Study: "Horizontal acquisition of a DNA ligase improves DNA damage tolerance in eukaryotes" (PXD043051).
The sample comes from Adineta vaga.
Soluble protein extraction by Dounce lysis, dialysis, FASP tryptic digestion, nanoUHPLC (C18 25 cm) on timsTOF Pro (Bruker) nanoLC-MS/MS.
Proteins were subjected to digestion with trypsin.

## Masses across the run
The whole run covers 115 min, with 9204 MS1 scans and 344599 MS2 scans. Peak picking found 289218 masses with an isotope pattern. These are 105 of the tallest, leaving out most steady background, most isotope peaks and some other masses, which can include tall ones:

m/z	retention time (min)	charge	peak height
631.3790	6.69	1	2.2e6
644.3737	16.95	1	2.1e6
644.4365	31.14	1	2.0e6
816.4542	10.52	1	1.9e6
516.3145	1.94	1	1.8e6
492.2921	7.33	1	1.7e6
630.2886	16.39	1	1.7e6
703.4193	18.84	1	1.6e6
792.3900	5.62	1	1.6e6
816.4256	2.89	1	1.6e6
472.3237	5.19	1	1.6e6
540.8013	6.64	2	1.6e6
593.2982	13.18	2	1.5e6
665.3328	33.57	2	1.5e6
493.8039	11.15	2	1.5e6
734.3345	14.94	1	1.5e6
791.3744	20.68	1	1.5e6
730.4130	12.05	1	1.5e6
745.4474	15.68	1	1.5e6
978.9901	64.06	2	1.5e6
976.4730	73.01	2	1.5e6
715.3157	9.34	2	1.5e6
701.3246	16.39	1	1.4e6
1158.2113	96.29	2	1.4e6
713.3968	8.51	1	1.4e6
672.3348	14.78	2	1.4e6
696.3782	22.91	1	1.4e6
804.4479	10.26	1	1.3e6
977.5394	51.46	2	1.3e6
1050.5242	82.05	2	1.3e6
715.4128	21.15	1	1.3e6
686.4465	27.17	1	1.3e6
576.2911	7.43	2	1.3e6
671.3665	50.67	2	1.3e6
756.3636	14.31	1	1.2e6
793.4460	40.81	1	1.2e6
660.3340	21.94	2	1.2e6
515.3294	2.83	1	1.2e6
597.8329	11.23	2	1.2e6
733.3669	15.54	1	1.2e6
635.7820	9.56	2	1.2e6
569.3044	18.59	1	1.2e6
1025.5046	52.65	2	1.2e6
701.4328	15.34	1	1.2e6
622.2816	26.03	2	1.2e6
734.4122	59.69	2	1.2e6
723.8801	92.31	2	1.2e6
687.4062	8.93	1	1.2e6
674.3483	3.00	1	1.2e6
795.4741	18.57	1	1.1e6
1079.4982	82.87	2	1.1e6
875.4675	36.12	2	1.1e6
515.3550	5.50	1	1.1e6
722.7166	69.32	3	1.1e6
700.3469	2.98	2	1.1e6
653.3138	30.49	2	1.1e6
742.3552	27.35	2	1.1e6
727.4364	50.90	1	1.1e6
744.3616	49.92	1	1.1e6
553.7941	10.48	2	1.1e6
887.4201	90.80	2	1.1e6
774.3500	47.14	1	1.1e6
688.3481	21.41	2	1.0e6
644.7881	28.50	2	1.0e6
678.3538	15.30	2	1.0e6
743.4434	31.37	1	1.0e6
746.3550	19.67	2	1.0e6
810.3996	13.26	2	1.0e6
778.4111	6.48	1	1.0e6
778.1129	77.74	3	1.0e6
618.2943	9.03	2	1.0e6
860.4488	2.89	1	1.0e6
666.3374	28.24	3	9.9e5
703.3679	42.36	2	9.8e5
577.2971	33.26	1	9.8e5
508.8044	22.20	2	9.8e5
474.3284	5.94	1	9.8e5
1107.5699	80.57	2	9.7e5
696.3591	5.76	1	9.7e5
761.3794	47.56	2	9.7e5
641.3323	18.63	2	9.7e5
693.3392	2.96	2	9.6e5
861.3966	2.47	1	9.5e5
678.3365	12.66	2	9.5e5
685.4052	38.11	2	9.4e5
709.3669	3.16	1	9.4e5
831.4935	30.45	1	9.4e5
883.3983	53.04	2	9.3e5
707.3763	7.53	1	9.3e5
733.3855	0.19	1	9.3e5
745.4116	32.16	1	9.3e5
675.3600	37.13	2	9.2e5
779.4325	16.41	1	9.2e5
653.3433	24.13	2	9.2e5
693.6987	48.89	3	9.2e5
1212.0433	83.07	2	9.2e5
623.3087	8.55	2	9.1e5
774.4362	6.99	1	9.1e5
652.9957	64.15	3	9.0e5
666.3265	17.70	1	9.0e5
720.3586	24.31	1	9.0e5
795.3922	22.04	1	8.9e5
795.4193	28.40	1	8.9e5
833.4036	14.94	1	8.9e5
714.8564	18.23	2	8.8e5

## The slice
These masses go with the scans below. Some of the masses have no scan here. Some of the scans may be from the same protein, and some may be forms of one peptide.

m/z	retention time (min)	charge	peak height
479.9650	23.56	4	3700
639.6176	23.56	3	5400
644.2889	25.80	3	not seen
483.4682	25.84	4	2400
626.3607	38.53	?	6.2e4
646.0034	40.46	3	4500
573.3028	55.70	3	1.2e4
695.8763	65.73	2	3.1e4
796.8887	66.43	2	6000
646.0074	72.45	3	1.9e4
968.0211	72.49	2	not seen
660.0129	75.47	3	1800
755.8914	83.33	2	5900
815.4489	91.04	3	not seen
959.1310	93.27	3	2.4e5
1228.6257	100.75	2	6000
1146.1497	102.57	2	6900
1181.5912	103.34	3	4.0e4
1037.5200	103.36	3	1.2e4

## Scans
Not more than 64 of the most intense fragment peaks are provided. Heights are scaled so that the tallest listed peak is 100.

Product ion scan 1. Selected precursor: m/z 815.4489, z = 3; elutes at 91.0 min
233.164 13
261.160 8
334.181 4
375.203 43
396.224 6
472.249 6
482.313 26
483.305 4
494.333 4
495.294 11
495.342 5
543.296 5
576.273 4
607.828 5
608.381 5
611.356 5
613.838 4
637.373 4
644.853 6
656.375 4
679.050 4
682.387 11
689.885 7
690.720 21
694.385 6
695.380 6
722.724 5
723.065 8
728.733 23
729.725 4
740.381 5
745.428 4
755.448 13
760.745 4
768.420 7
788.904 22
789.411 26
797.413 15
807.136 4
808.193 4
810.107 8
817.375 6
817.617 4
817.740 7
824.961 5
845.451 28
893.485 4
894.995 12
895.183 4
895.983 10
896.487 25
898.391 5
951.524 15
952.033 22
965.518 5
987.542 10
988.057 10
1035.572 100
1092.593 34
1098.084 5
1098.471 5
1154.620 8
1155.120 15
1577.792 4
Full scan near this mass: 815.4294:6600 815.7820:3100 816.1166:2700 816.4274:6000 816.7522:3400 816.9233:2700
Plausible peptides: {"FLNPALVLPHEFGIVDAEPLPR": "high"}
Marked peaks: a2 = 233.164; b2 = 261.160; b3 = 375.203; internal-LNPA = 396.224; b4 = 472.249; y4 = 482.313; internal-PALVL = 494.333; b5 = 543.296; b11-17^2 = 607.828; y5 = 611.356; b6 = 656.375; y6 = 682.387; b12^2 = 689.885; y19^3 = 690.720; y20^3 = 728.733; y13^2 = 740.381; b7 = 755.448; y14^2 = 788.904; y14^2+i = 789.411; y7 = 797.413; y15^2 = 845.451; y16^2 = 894.995; y8 = 896.487; y17^2 = 951.524; y17^2+i = 952.033; y19^2 = 1035.572; y20^2 = 1092.593

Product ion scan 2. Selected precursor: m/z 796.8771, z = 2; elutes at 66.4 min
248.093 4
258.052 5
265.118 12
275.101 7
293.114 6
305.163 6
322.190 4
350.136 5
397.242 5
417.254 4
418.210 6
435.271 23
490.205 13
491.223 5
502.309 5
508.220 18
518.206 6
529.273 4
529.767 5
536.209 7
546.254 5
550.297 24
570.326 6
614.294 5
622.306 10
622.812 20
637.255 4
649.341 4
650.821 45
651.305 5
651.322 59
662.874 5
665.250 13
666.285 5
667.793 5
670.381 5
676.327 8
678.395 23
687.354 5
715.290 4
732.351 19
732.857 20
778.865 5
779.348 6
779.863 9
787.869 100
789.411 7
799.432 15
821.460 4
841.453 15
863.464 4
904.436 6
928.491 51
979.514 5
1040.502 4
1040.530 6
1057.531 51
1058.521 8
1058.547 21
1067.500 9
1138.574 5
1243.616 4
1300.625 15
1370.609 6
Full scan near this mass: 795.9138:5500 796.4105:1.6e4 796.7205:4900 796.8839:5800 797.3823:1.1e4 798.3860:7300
Plausible peptides: {"EYGWESYKEVFR": "high"}
Marked peaks: a2 = 265.118; b2-18 = 275.101; b2 = 293.114; y2-17 = 305.163; y2 = 322.190; b3 = 350.136; a4 = 508.220; b4-18 = 518.206; y8^2 = 529.273; b4 = 536.209; y4 = 550.297; y9^2 = 622.306; y10^2 = 650.821; y10^2+i = 651.322; b5 = 665.250; y5 = 678.395; y11^2 = 732.351; y11^2+i = 732.857; p-18^2 = 787.869; y6 = 841.453; y7 = 928.491; y8-17 = 1040.502; y8 = 1057.531; y9 = 1243.616; y10 = 1300.625

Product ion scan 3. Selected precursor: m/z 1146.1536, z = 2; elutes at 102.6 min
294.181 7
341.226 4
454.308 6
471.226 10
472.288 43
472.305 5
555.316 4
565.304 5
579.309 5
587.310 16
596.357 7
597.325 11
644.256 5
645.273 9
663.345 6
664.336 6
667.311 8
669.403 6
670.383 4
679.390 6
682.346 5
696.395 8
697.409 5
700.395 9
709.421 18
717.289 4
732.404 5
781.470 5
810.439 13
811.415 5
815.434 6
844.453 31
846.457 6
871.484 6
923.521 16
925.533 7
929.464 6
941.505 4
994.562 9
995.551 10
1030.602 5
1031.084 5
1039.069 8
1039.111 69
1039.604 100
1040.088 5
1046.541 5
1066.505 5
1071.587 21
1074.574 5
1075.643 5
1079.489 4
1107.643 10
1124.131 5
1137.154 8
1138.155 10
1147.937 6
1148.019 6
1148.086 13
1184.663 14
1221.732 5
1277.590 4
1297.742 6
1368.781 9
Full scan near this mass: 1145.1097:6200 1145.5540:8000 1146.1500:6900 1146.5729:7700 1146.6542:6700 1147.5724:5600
Plausible peptides: {"DVPGTLLNIALLNLGSLDPSLR": "high"}
Marked peaks: y4 = 472.288; b6-18 = 565.304; y5 = 587.310; b7 = 696.395; y6 = 700.395; b8 = 810.439; y8 = 844.453; b9 = 923.521; b10 = 994.562; y20-17^2 = 1030.602; y20^2 = 1039.111; y20^2+i = 1039.604; y10 = 1071.587; b11 = 1107.643; p-18^2 = 1137.154; y11 = 1184.663; y12 = 1297.742; y13 = 1368.781

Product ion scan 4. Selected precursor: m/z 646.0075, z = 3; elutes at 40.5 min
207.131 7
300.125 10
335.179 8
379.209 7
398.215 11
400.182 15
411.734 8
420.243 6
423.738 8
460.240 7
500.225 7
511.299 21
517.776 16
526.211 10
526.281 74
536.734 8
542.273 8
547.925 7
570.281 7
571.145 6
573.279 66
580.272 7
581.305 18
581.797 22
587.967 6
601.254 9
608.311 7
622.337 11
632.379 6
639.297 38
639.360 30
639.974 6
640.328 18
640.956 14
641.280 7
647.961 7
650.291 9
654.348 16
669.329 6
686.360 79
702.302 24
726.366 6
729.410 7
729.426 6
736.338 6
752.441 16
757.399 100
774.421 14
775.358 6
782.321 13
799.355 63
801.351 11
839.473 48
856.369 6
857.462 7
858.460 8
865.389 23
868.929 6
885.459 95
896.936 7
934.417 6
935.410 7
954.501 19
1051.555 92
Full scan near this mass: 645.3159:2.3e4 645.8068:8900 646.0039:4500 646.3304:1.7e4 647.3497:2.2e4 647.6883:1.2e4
Plausible peptides: {"TRWELAQPDSIQIHNK": "high"}
Marked peaks: internal-QIH = 379.209; y3 = 398.215; y7^2 = 420.243; y4 = 511.299; y9^2 = 526.281; b4 = 573.279; y10-18^2 = 581.305; y10-17^2 = 581.797; y5-17 = 622.337; y5 = 639.360; p-17^3 = 640.328; internal-PDSIQI = 654.348; b5 = 686.360; a6 = 729.410; y6 = 752.441; b6 = 757.399; y7 = 839.473; a7 = 857.462; b7 = 885.459; y8 = 954.501; y9 = 1051.555

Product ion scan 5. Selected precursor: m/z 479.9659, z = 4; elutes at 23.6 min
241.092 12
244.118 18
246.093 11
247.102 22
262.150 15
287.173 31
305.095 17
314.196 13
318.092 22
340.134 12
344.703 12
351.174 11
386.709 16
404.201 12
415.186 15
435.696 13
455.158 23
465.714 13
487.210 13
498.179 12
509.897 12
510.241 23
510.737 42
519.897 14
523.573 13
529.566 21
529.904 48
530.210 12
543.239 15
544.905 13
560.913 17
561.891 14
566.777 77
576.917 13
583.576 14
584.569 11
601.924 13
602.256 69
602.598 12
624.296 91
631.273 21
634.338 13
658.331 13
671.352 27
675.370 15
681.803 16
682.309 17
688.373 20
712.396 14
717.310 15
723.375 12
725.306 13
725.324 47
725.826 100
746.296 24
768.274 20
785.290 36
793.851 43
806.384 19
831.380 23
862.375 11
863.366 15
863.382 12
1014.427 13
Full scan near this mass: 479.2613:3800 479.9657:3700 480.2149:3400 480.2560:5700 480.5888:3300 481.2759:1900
Plausible peptides: {"IGC(cam)HSDDLGNC(cam)DELRR": "high"}
Marked peaks: y4^2 = 287.173; y2-17 = 314.196; internal-SDD = 318.092; y8^2 = 510.241; y13^3 = 529.566; y9^2 = 566.777; y15^3 = 601.924; y10^2 = 624.296; y5-17 = 671.352; y11^2 = 681.803; y11^2+i = 682.309; y5 = 688.373; y12^2 = 725.324; b7 = 785.290; y13^2 = 793.851; y6-17 = 831.380; b15-17^2 = 863.366

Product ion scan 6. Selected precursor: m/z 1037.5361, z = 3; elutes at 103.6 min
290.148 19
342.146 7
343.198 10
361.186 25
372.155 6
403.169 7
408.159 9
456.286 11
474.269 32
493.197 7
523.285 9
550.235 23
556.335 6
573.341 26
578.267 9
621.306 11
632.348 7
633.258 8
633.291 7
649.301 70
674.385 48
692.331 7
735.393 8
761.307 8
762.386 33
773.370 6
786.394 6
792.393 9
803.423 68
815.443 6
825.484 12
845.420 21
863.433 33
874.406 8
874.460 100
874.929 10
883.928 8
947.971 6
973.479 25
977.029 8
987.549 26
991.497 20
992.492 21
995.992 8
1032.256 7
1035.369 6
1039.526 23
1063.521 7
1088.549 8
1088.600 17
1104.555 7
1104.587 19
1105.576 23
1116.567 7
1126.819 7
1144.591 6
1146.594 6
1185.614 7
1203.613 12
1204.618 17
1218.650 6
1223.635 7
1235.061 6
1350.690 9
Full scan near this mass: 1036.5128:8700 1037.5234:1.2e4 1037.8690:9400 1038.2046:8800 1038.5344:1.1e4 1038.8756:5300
Plausible peptides: {"AAFMEVLTQILQQGTEFDTLAETVLADR": "high"}
Marked peaks: b3 = 290.148; internal-LTQ = 343.198; y3 = 361.186; internal-FME = 408.159; internal-LTQI = 456.286; y4 = 474.269; internal-TEFD = 493.197; b5 = 550.235; y5 = 573.341; a6 = 621.306; b6 = 649.301; y6 = 674.385; b7 = 762.386; y7-17 = 786.394; y7 = 803.423; b8-18 = 845.420; b8 = 863.433; y8 = 874.460; y16-17^2 = 874.929; b9-18 = 973.479; y9 = 987.549; b9 = 991.497; b9+i = 992.492; y10 = 1088.600; b10 = 1104.587; y11-18 = 1185.614; y11 = 1203.613; y11+i = 1204.618; y12 = 1350.690

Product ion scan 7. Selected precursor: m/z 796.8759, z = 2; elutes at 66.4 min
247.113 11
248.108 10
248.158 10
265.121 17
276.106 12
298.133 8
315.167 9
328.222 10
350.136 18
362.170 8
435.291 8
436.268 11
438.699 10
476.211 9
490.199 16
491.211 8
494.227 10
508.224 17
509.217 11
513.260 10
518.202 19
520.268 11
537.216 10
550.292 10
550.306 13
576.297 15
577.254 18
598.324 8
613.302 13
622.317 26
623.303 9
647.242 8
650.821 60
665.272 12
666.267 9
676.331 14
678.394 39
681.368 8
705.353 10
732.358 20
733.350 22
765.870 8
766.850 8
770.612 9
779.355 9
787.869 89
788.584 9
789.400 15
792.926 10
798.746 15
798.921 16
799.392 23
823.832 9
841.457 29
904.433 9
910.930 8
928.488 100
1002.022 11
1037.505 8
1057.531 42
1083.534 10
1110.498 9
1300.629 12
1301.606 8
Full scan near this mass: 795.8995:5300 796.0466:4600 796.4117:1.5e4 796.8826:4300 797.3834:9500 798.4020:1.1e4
The same precursor as scan 2 and at about the same time. The peaks in common include scan 2's y5, y6, y7, y8, y9^2, y10, y10^2 and y11^2.
Plausible peptides: {"EYGWESYKEVFR": "high"}
Marked peaks: a2 = 265.121; b3 = 350.136; b4-18 = 518.202; y8-18^2 = 520.268; y4 = 550.292; y9-18^2 = 613.302; y9^2 = 622.317; b5-18 = 647.242; y10^2 = 650.821; y5 = 678.394; y11^2 = 732.358; p-18^2 = 787.869; y6 = 841.457; y7 = 928.488; y8 = 1057.531; y10 = 1300.629

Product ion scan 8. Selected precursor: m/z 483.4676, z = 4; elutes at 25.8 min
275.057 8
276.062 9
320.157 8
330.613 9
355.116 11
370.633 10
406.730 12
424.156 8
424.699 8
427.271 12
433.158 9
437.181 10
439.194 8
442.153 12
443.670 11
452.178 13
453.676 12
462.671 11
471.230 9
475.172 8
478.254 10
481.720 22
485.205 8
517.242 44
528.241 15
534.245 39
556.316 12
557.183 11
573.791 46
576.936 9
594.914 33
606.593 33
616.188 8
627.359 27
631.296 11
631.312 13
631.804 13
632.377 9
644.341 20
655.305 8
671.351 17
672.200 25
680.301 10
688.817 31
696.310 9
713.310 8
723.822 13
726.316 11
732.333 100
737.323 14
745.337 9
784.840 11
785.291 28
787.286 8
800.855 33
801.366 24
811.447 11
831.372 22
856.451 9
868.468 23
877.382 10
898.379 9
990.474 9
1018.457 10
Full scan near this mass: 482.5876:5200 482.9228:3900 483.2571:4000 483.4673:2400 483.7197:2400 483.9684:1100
Plausible peptides: unidentified

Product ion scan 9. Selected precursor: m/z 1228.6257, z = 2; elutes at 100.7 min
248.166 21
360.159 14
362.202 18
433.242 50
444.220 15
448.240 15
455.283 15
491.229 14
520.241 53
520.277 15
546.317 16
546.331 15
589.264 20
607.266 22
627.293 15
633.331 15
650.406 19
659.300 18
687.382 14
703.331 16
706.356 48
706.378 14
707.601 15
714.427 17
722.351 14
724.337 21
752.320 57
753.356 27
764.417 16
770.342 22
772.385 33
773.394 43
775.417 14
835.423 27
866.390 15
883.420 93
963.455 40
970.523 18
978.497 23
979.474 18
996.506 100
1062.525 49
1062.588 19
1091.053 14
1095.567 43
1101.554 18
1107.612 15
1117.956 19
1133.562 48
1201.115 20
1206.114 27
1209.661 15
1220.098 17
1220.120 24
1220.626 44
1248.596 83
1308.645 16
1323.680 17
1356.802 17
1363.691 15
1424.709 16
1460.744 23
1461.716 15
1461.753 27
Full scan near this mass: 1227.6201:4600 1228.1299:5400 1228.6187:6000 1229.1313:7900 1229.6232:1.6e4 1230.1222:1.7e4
Plausible peptides: {"NIYESYLIVLDAVEQC(cam)LANTK": "high"}
Marked peaks: y3 = 362.202; y4 = 433.242; b4 = 520.241; y5 = 546.331; b5-18 = 589.264; b5 = 607.266; y6 = 706.356; y13-17^2 = 722.351; b6-18 = 752.320; b6 = 770.342; b7-17 = 866.390; b7 = 883.420; y8 = 963.455; b8-18 = 978.497; b8-17 = 979.474; b8 = 996.506; y9 = 1062.525; b9 = 1095.567; y10 = 1133.562; p-17^2 = 1220.098; y11 = 1248.596; b11 = 1323.680; y13 = 1460.744; y13+i = 1461.753

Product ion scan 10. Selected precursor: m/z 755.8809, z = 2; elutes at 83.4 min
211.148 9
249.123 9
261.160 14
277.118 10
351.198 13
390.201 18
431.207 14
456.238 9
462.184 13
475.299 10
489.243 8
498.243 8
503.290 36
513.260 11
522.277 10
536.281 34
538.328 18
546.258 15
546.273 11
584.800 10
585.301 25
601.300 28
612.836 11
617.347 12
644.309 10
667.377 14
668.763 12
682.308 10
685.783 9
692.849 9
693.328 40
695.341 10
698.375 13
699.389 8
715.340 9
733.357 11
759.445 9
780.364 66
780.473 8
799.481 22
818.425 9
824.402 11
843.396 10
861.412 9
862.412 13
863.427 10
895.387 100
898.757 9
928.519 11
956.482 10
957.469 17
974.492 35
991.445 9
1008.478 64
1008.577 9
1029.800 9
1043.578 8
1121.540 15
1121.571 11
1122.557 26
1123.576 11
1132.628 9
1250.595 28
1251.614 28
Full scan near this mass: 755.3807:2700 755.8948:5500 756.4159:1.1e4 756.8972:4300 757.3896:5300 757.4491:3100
Plausible peptides: {"LFELLDSFGEANR": "high"}
Marked peaks: b2 = 261.160; b3 = 390.201; y4 = 489.243; b4 = 503.290; y5 = 546.258; y6 = 693.328; y7 = 780.364; b7 = 818.425; y8 = 895.387; y9-17 = 991.445; y9 = 1008.478; y10 = 1121.571; y11 = 1250.595

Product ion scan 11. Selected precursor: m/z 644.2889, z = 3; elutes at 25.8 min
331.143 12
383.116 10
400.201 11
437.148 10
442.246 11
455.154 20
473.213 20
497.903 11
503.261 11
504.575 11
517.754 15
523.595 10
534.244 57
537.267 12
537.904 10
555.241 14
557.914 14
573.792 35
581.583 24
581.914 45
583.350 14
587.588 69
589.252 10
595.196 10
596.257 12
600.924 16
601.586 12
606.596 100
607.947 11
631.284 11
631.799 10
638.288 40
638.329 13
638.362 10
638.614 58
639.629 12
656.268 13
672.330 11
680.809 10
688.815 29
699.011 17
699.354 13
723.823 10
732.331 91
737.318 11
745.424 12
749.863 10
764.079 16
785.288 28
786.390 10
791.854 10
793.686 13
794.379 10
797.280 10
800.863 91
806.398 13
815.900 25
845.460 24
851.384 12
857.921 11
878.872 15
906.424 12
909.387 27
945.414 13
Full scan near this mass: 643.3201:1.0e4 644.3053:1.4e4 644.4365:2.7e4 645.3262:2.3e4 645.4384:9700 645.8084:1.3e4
Plausible peptides: {"IGC(cam)HSDDLGNC(pam)DELRR": "very low"}
Marked peaks: b3 = 331.143; internal-HSDD = 455.154; y13^3 = 534.244; y9^2 = 573.792; y14^3 = 587.588; y15^3 = 606.596; p-18^3 = 638.288; p-17^3 = 638.614; y11^2 = 688.815; y12-17^2 = 723.823; y12^2 = 732.331; b7 = 785.288; y13-18^2 = 791.854; y13^2 = 800.863; b15^2 = 878.872; y15^2 = 909.387

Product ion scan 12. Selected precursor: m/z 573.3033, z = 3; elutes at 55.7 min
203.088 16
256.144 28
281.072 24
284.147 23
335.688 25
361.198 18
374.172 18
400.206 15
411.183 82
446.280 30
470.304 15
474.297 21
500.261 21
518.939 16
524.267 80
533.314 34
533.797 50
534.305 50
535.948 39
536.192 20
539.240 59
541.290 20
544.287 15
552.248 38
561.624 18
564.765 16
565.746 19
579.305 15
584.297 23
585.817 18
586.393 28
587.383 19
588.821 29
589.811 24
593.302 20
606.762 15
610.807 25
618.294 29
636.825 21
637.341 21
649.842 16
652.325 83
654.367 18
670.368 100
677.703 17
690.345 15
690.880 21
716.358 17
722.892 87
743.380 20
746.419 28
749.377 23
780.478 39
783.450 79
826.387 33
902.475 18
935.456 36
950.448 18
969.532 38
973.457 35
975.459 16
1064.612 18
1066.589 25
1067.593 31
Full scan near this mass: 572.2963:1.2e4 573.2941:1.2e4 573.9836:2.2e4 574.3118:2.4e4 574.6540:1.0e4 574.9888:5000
Plausible peptides: {"IC(cam)HLQPWIHSWLK": "high"}
Marked peaks: y5^2 = 335.688; b3 = 411.183; y3 = 446.280; b4 = 524.267; y4 = 533.314; y8^2 = 533.797; internal-C(cam)HLQ = 539.240; b9-18^2 = 584.297; y9-18^2 = 588.821; b9^2 = 593.302; b10^2 = 636.825; b5 = 652.325; y10^2 = 654.367; y5 = 670.368; y11^2 = 722.892; b6 = 749.377; y6 = 783.450; b7 = 935.456; y7 = 969.532; y8 = 1066.589; y8+i = 1067.593

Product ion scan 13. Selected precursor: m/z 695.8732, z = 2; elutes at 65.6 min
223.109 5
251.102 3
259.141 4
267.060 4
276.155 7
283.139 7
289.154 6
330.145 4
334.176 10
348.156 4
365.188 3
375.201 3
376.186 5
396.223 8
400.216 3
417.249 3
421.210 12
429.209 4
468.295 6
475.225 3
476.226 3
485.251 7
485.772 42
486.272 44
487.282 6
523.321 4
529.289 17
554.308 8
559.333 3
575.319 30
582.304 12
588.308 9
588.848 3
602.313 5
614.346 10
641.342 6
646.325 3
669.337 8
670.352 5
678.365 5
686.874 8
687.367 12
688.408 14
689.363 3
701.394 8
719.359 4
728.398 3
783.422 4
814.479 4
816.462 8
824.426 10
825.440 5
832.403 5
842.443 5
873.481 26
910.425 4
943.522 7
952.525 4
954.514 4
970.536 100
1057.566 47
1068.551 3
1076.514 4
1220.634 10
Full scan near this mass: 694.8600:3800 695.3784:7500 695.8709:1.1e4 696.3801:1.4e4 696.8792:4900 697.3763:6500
Plausible peptides: {"GLYSPGQLWLEK": "high"}
Marked peaks: internal-YS-28 = 223.109; internal-YS = 251.102; y2 = 276.155; internal-PGQ = 283.139; b3 = 334.176; internal-PGQL = 396.223; y6-17^2 = 400.216; b4 = 421.210; internal-GQLW = 485.251; y8^2 = 485.772; y8^2+i = 486.272; y9^2 = 529.289; y4 = 575.319; internal-PGQLW = 582.304; y10-17^2 = 602.313; p-18^2 = 686.874; p-17^2 = 687.367; y5 = 688.408; y6 = 816.462; y7 = 873.481; y8-18 = 952.525; y8 = 970.536; y9 = 1057.566; y10 = 1220.634
Likely co-fragmented peptide: YPSVELLINGER [z=2] - b3 = 348.156; y4 = 475.225; y5 = 588.308; y6 = 701.394; y7 = 814.479; y8 = 943.522

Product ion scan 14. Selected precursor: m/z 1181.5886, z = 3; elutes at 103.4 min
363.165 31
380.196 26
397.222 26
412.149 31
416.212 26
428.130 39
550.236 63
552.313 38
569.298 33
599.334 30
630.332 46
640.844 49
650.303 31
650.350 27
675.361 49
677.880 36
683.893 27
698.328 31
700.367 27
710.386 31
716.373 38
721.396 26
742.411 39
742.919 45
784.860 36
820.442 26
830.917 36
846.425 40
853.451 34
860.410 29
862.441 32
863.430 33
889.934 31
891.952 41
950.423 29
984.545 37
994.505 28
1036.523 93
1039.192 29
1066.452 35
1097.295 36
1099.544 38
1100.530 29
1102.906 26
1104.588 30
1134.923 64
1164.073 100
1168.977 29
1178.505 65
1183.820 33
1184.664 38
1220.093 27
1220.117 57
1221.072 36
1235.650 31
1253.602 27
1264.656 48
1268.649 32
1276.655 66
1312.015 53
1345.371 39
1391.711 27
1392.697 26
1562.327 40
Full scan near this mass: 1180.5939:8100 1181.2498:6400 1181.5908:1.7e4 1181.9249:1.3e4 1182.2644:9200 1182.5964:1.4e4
Against scan 6, the neutral mass is about 432.16 Da heavier. Recurring here: scan 6's b5, b8 and b10.
Plausible peptides: {"AAFMEVLTQILQQGTEFDTLAETVLADRFER": "fairly high"}
Marked peaks: b5 = 550.236; y12^2 = 710.386; b8 = 863.430; y15^2 = 891.952; y19^2 = 1099.544; b10 = 1104.588; y21^2 = 1220.117; y10 = 1235.650; y22^2 = 1276.655

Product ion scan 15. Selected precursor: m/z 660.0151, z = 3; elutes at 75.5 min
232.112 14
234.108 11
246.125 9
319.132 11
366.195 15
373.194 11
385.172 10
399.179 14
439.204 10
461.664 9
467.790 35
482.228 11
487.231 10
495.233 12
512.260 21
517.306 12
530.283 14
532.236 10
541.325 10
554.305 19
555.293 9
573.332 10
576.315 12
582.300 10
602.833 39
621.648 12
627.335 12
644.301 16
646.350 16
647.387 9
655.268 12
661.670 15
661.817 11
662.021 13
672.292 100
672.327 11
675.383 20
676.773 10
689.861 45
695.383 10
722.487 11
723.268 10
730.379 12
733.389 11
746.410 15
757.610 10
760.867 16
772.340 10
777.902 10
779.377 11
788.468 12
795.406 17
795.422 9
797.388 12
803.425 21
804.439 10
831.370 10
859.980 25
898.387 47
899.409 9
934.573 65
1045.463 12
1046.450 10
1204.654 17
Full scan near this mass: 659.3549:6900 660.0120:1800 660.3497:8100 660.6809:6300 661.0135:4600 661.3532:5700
Plausible peptides: {"VC(cam)LNLSSPAMFHYVLVK": "high"}
Marked peaks: a2 = 232.112; b3 = 373.194; b4 = 487.231; y9^2 = 554.305; b5-18 = 582.300; y10^2 = 602.833; y11^2 = 646.350; y12^2 = 689.861; y13^2 = 746.410; b13^2 = 760.867; y14^2 = 803.425; y15^2 = 859.980; y10 = 1204.654

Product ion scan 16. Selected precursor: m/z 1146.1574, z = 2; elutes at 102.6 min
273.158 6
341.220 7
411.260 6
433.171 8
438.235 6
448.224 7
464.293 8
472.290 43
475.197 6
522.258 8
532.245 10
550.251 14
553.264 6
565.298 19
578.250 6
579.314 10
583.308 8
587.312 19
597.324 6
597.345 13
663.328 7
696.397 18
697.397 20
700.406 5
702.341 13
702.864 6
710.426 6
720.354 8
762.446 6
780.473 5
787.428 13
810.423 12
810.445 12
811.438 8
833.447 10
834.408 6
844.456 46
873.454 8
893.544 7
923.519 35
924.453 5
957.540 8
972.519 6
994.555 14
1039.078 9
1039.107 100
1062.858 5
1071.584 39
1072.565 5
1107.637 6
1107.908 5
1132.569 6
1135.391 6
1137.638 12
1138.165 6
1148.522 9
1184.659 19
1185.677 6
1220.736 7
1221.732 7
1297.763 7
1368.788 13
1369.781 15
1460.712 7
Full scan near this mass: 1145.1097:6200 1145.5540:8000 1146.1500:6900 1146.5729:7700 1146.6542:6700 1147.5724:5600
The same precursor as scan 3 and at about the same time. Recurring here: that scan's y5, y6, y8, y10, y11, y12, y13 and y20^2.
Plausible peptides: {"DVPGTLLNIALLNLGSLDPSLR": "high"}
Marked peaks: internal-LLN = 341.220; y4 = 472.290; b6-18 = 565.298; b6 = 583.308; y5 = 587.312; b7 = 696.397; y6 = 700.406; y7 = 787.428; b8 = 810.445; y8 = 844.456; b9 = 923.519; y9 = 957.540; b10 = 994.555; y20^2 = 1039.107; y10 = 1071.584; b11 = 1107.637; p-17^2 = 1137.638; y11 = 1184.659; b12 = 1220.736; b12+i = 1221.732; y12 = 1297.763; y13 = 1368.788; y13+i = 1369.781

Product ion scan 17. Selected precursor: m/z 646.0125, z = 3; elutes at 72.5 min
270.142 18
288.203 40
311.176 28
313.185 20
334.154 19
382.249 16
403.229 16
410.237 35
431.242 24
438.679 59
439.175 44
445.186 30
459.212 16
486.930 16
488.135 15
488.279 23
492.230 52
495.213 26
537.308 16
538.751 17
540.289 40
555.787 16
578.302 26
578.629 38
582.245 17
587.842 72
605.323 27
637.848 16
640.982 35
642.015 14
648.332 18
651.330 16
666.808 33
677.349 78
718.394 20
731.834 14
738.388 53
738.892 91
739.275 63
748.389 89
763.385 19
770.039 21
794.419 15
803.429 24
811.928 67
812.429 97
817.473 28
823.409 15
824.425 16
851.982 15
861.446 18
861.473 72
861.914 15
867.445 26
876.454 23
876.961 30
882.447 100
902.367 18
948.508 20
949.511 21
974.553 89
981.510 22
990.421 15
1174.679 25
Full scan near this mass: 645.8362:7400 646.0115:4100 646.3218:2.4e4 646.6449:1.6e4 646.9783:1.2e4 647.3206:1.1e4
Plausible peptides: {"ALEFWDSIILAHHDLR": "high"}
Marked peaks: y2 = 288.203; y3 = 403.229; y7^2 = 431.242; y4 = 540.289; y10^2 = 587.842; y5 = 677.349; y12^2 = 738.388; y12^2+i = 738.892; y6 = 748.389; y13^2 = 811.928; y13^2+i = 812.429; y7 = 861.473; y14-18^2 = 867.445; y14^2 = 876.454; y14^2+i = 876.961; y8 = 974.553; y10 = 1174.679

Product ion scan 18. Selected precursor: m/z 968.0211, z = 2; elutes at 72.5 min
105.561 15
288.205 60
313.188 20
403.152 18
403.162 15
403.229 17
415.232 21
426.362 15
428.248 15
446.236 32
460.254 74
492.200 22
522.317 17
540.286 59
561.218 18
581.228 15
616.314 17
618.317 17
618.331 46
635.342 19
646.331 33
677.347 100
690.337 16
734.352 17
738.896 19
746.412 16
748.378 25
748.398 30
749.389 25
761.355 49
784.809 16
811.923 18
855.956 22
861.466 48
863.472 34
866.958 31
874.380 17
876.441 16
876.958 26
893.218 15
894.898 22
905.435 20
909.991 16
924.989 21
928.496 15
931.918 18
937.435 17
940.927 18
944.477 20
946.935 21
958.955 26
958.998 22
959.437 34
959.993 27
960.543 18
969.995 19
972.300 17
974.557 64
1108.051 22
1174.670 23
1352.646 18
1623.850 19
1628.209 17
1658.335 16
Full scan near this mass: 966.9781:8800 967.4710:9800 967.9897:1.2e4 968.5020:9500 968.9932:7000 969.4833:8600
Plausible peptides: {"ALKFWDSIILAHHDLR": "fairly high"}
Marked peaks: y2 = 288.205; y3 = 403.229; y4 = 540.286; y5 = 677.347; y6 = 748.378; y13^2 = 811.923; y7 = 861.466; y14-18^2 = 866.958; b8-17 = 944.477; y8 = 974.557; y10 = 1174.670

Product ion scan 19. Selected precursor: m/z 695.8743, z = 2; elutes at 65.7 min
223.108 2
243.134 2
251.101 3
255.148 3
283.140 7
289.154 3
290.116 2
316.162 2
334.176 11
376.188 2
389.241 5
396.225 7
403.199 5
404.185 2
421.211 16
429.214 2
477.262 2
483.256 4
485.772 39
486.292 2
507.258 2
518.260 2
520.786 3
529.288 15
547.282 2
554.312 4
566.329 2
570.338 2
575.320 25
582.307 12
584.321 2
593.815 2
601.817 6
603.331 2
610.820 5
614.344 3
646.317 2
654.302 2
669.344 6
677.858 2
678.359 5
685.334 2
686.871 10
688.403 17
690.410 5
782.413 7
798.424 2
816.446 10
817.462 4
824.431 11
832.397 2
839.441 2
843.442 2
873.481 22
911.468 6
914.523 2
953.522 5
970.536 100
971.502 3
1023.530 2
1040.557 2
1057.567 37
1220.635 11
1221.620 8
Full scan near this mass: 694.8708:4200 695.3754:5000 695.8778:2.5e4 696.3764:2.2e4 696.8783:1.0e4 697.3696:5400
Same precursor as scan 13 and at about the same time. The peaks in common include scan 13's y4, y5, y7, y8, y8^2, y9, y9^2 and y10.
Plausible peptides: {"GLYSPGQLWLEK": "high"}
Marked peaks: internal-YS-28 = 223.108; internal-LE = 243.134; internal-YS = 251.101; internal-PGQ = 283.140; b3-18 = 316.162; b3 = 334.176; y3 = 389.241; internal-PGQL = 396.225; b4-18 = 403.199; b4 = 421.211; internal-WLE = 429.214; y8-17^2 = 477.262; y8^2 = 485.772; b5 = 518.260; y9^2 = 529.288; y4 = 575.320; internal-PGQLW = 582.307; y10-18^2 = 601.817; y10^2 = 610.820; b7-18 = 685.334; p-18^2 = 686.871; y5 = 688.403; y7 = 873.481; y8 = 970.536; y9 = 1057.567; y10 = 1220.635

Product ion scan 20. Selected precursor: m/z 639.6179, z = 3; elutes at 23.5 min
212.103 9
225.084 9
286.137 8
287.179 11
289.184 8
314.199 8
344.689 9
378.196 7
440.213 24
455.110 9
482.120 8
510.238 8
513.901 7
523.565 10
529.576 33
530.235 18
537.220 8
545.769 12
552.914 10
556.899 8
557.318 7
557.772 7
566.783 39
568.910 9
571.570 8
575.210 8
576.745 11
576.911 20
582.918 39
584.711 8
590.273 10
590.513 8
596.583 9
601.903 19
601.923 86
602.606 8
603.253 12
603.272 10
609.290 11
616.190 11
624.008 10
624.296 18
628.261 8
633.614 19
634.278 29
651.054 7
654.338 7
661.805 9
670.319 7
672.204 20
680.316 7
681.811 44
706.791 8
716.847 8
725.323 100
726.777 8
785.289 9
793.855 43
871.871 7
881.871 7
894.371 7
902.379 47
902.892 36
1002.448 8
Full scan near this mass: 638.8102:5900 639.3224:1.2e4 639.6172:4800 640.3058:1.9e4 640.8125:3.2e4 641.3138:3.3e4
The same neutral mass as scan 5, in a different charge state and at about the same time. Shared peaks include scan 5's y8^2, y9^2, y10^2, y11^2, y12^2, y13^2, y13^3 and y15^3.
Plausible peptides: {"IGC(cam)HSDDLGNC(cam)DELRR": "high"}
Marked peaks: y4^2 = 287.179; y2-17 = 314.199; y5^2 = 344.689; y8^2 = 510.238; y13^3 = 529.576; b5-18 = 537.220; y9-18^2 = 557.772; y9^2 = 566.783; y14^3 = 582.918; y15^3 = 601.923; y10^2 = 624.296; p-18^3 = 633.614; y11^2 = 681.811; y12^2 = 725.323; b7 = 785.289; y13^2 = 793.855; b15^2 = 871.871; y15^2 = 902.379; y8-17 = 1002.448

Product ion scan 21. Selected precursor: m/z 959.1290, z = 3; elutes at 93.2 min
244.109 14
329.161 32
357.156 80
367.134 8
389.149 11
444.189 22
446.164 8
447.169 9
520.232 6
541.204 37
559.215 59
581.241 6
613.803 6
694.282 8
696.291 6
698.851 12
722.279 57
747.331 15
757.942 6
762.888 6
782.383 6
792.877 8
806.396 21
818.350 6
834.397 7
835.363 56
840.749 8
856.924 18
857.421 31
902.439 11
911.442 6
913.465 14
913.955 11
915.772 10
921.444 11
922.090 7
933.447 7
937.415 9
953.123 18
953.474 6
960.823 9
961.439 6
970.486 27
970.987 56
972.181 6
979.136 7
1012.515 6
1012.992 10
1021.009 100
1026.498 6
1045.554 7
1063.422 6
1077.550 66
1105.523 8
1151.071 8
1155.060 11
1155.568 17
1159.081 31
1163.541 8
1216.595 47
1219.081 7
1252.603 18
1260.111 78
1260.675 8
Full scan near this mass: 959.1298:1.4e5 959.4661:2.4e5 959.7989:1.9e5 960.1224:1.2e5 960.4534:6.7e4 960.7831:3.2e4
Plausible peptides: no peptide assigned

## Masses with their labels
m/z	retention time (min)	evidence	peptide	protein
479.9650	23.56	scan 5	IGC(cam)HSDDLGNC(cam)DELRR	Peptidase M60 domain-containing protein (A0A813X1X7)
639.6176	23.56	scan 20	IGC(cam)HSDDLGNC(cam)DELRR	Peptidase M60 domain-containing protein (A0A813X1X7)
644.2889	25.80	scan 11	IGC(cam)HSDDLGNC(pam)DELRR (only a guess)	Peptidase M60 domain-containing protein (A0A813X1X7), if the peptide is right
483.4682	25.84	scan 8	not assigned	-
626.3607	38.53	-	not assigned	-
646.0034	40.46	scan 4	TRWELAQPDSIQIHNK	Neurofibromin (A0A814H6W2)
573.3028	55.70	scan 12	IC(cam)HLQPWIHSWLK	Peptidase M60 domain-containing protein (A0A813X1X7)
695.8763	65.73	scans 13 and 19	GLYSPGQLWLEK	Signal peptidase complex catalytic subunit SEC11 (A0A814DJ93)
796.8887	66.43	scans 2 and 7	EYGWESYKEVFR	Peptidase M60 domain-containing protein (A0A813X1X7)
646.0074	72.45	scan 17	ALEFWDSIILAHHDLR	a variant or close relative of Peptidase M60 domain-containing protein (A0A813X1X7)
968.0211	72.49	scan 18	ALKFWDSIILAHHDLR	Peptidase M60 domain-containing protein (A0A813X1X7)
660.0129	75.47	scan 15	VC(cam)LNLSSPAMFHYVLVK	Neurofibromin (A0A814H6W2)
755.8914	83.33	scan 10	LFELLDSFGEANR	Neurofibromin (A0A814H6W2)
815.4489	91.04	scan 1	FLNPALVLPHEFGIVDAEPLPR	Neurofibromin (A0A814H6W2)
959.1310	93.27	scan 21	not assigned	-
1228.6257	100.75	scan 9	NIYESYLIVLDAVEQC(cam)LANTK	Neurofibromin (A0A814H6W2)
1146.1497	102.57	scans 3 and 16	DVPGTLLNIALLNLGSLDPSLR	Neurofibromin (A0A814H6W2)
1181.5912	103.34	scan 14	AAFMEVLTQILQQGTEFDTLAETVLADRFER	Neurofibromin (A0A814H6W2)
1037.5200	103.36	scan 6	AAFMEVLTQILQQGTEFDTLAETVLADR	Neurofibromin (A0A814H6W2)

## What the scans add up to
- Scans 1, 3, 4, 6, 9, 10, 14, 15 and 16: 8 peptides of Neurofibromin (EDS130_LOCUS15170, A0A814H6W2, Adineta ricciae). These scans cover residues 78-98, 249-261, 410-426, 1271-1301, 1483-1504, 1919-1934 and 1939-1960 of its 3011 residues.
- Scans 2, 5, 7, 12, 17, 18 and 20: 5 peptides of Peptidase M60 domain-containing protein (XAT740_LOCUS6137, A0A813X1X7, Adineta ricciae) or of its close relatives. Scan 11 may belong here too.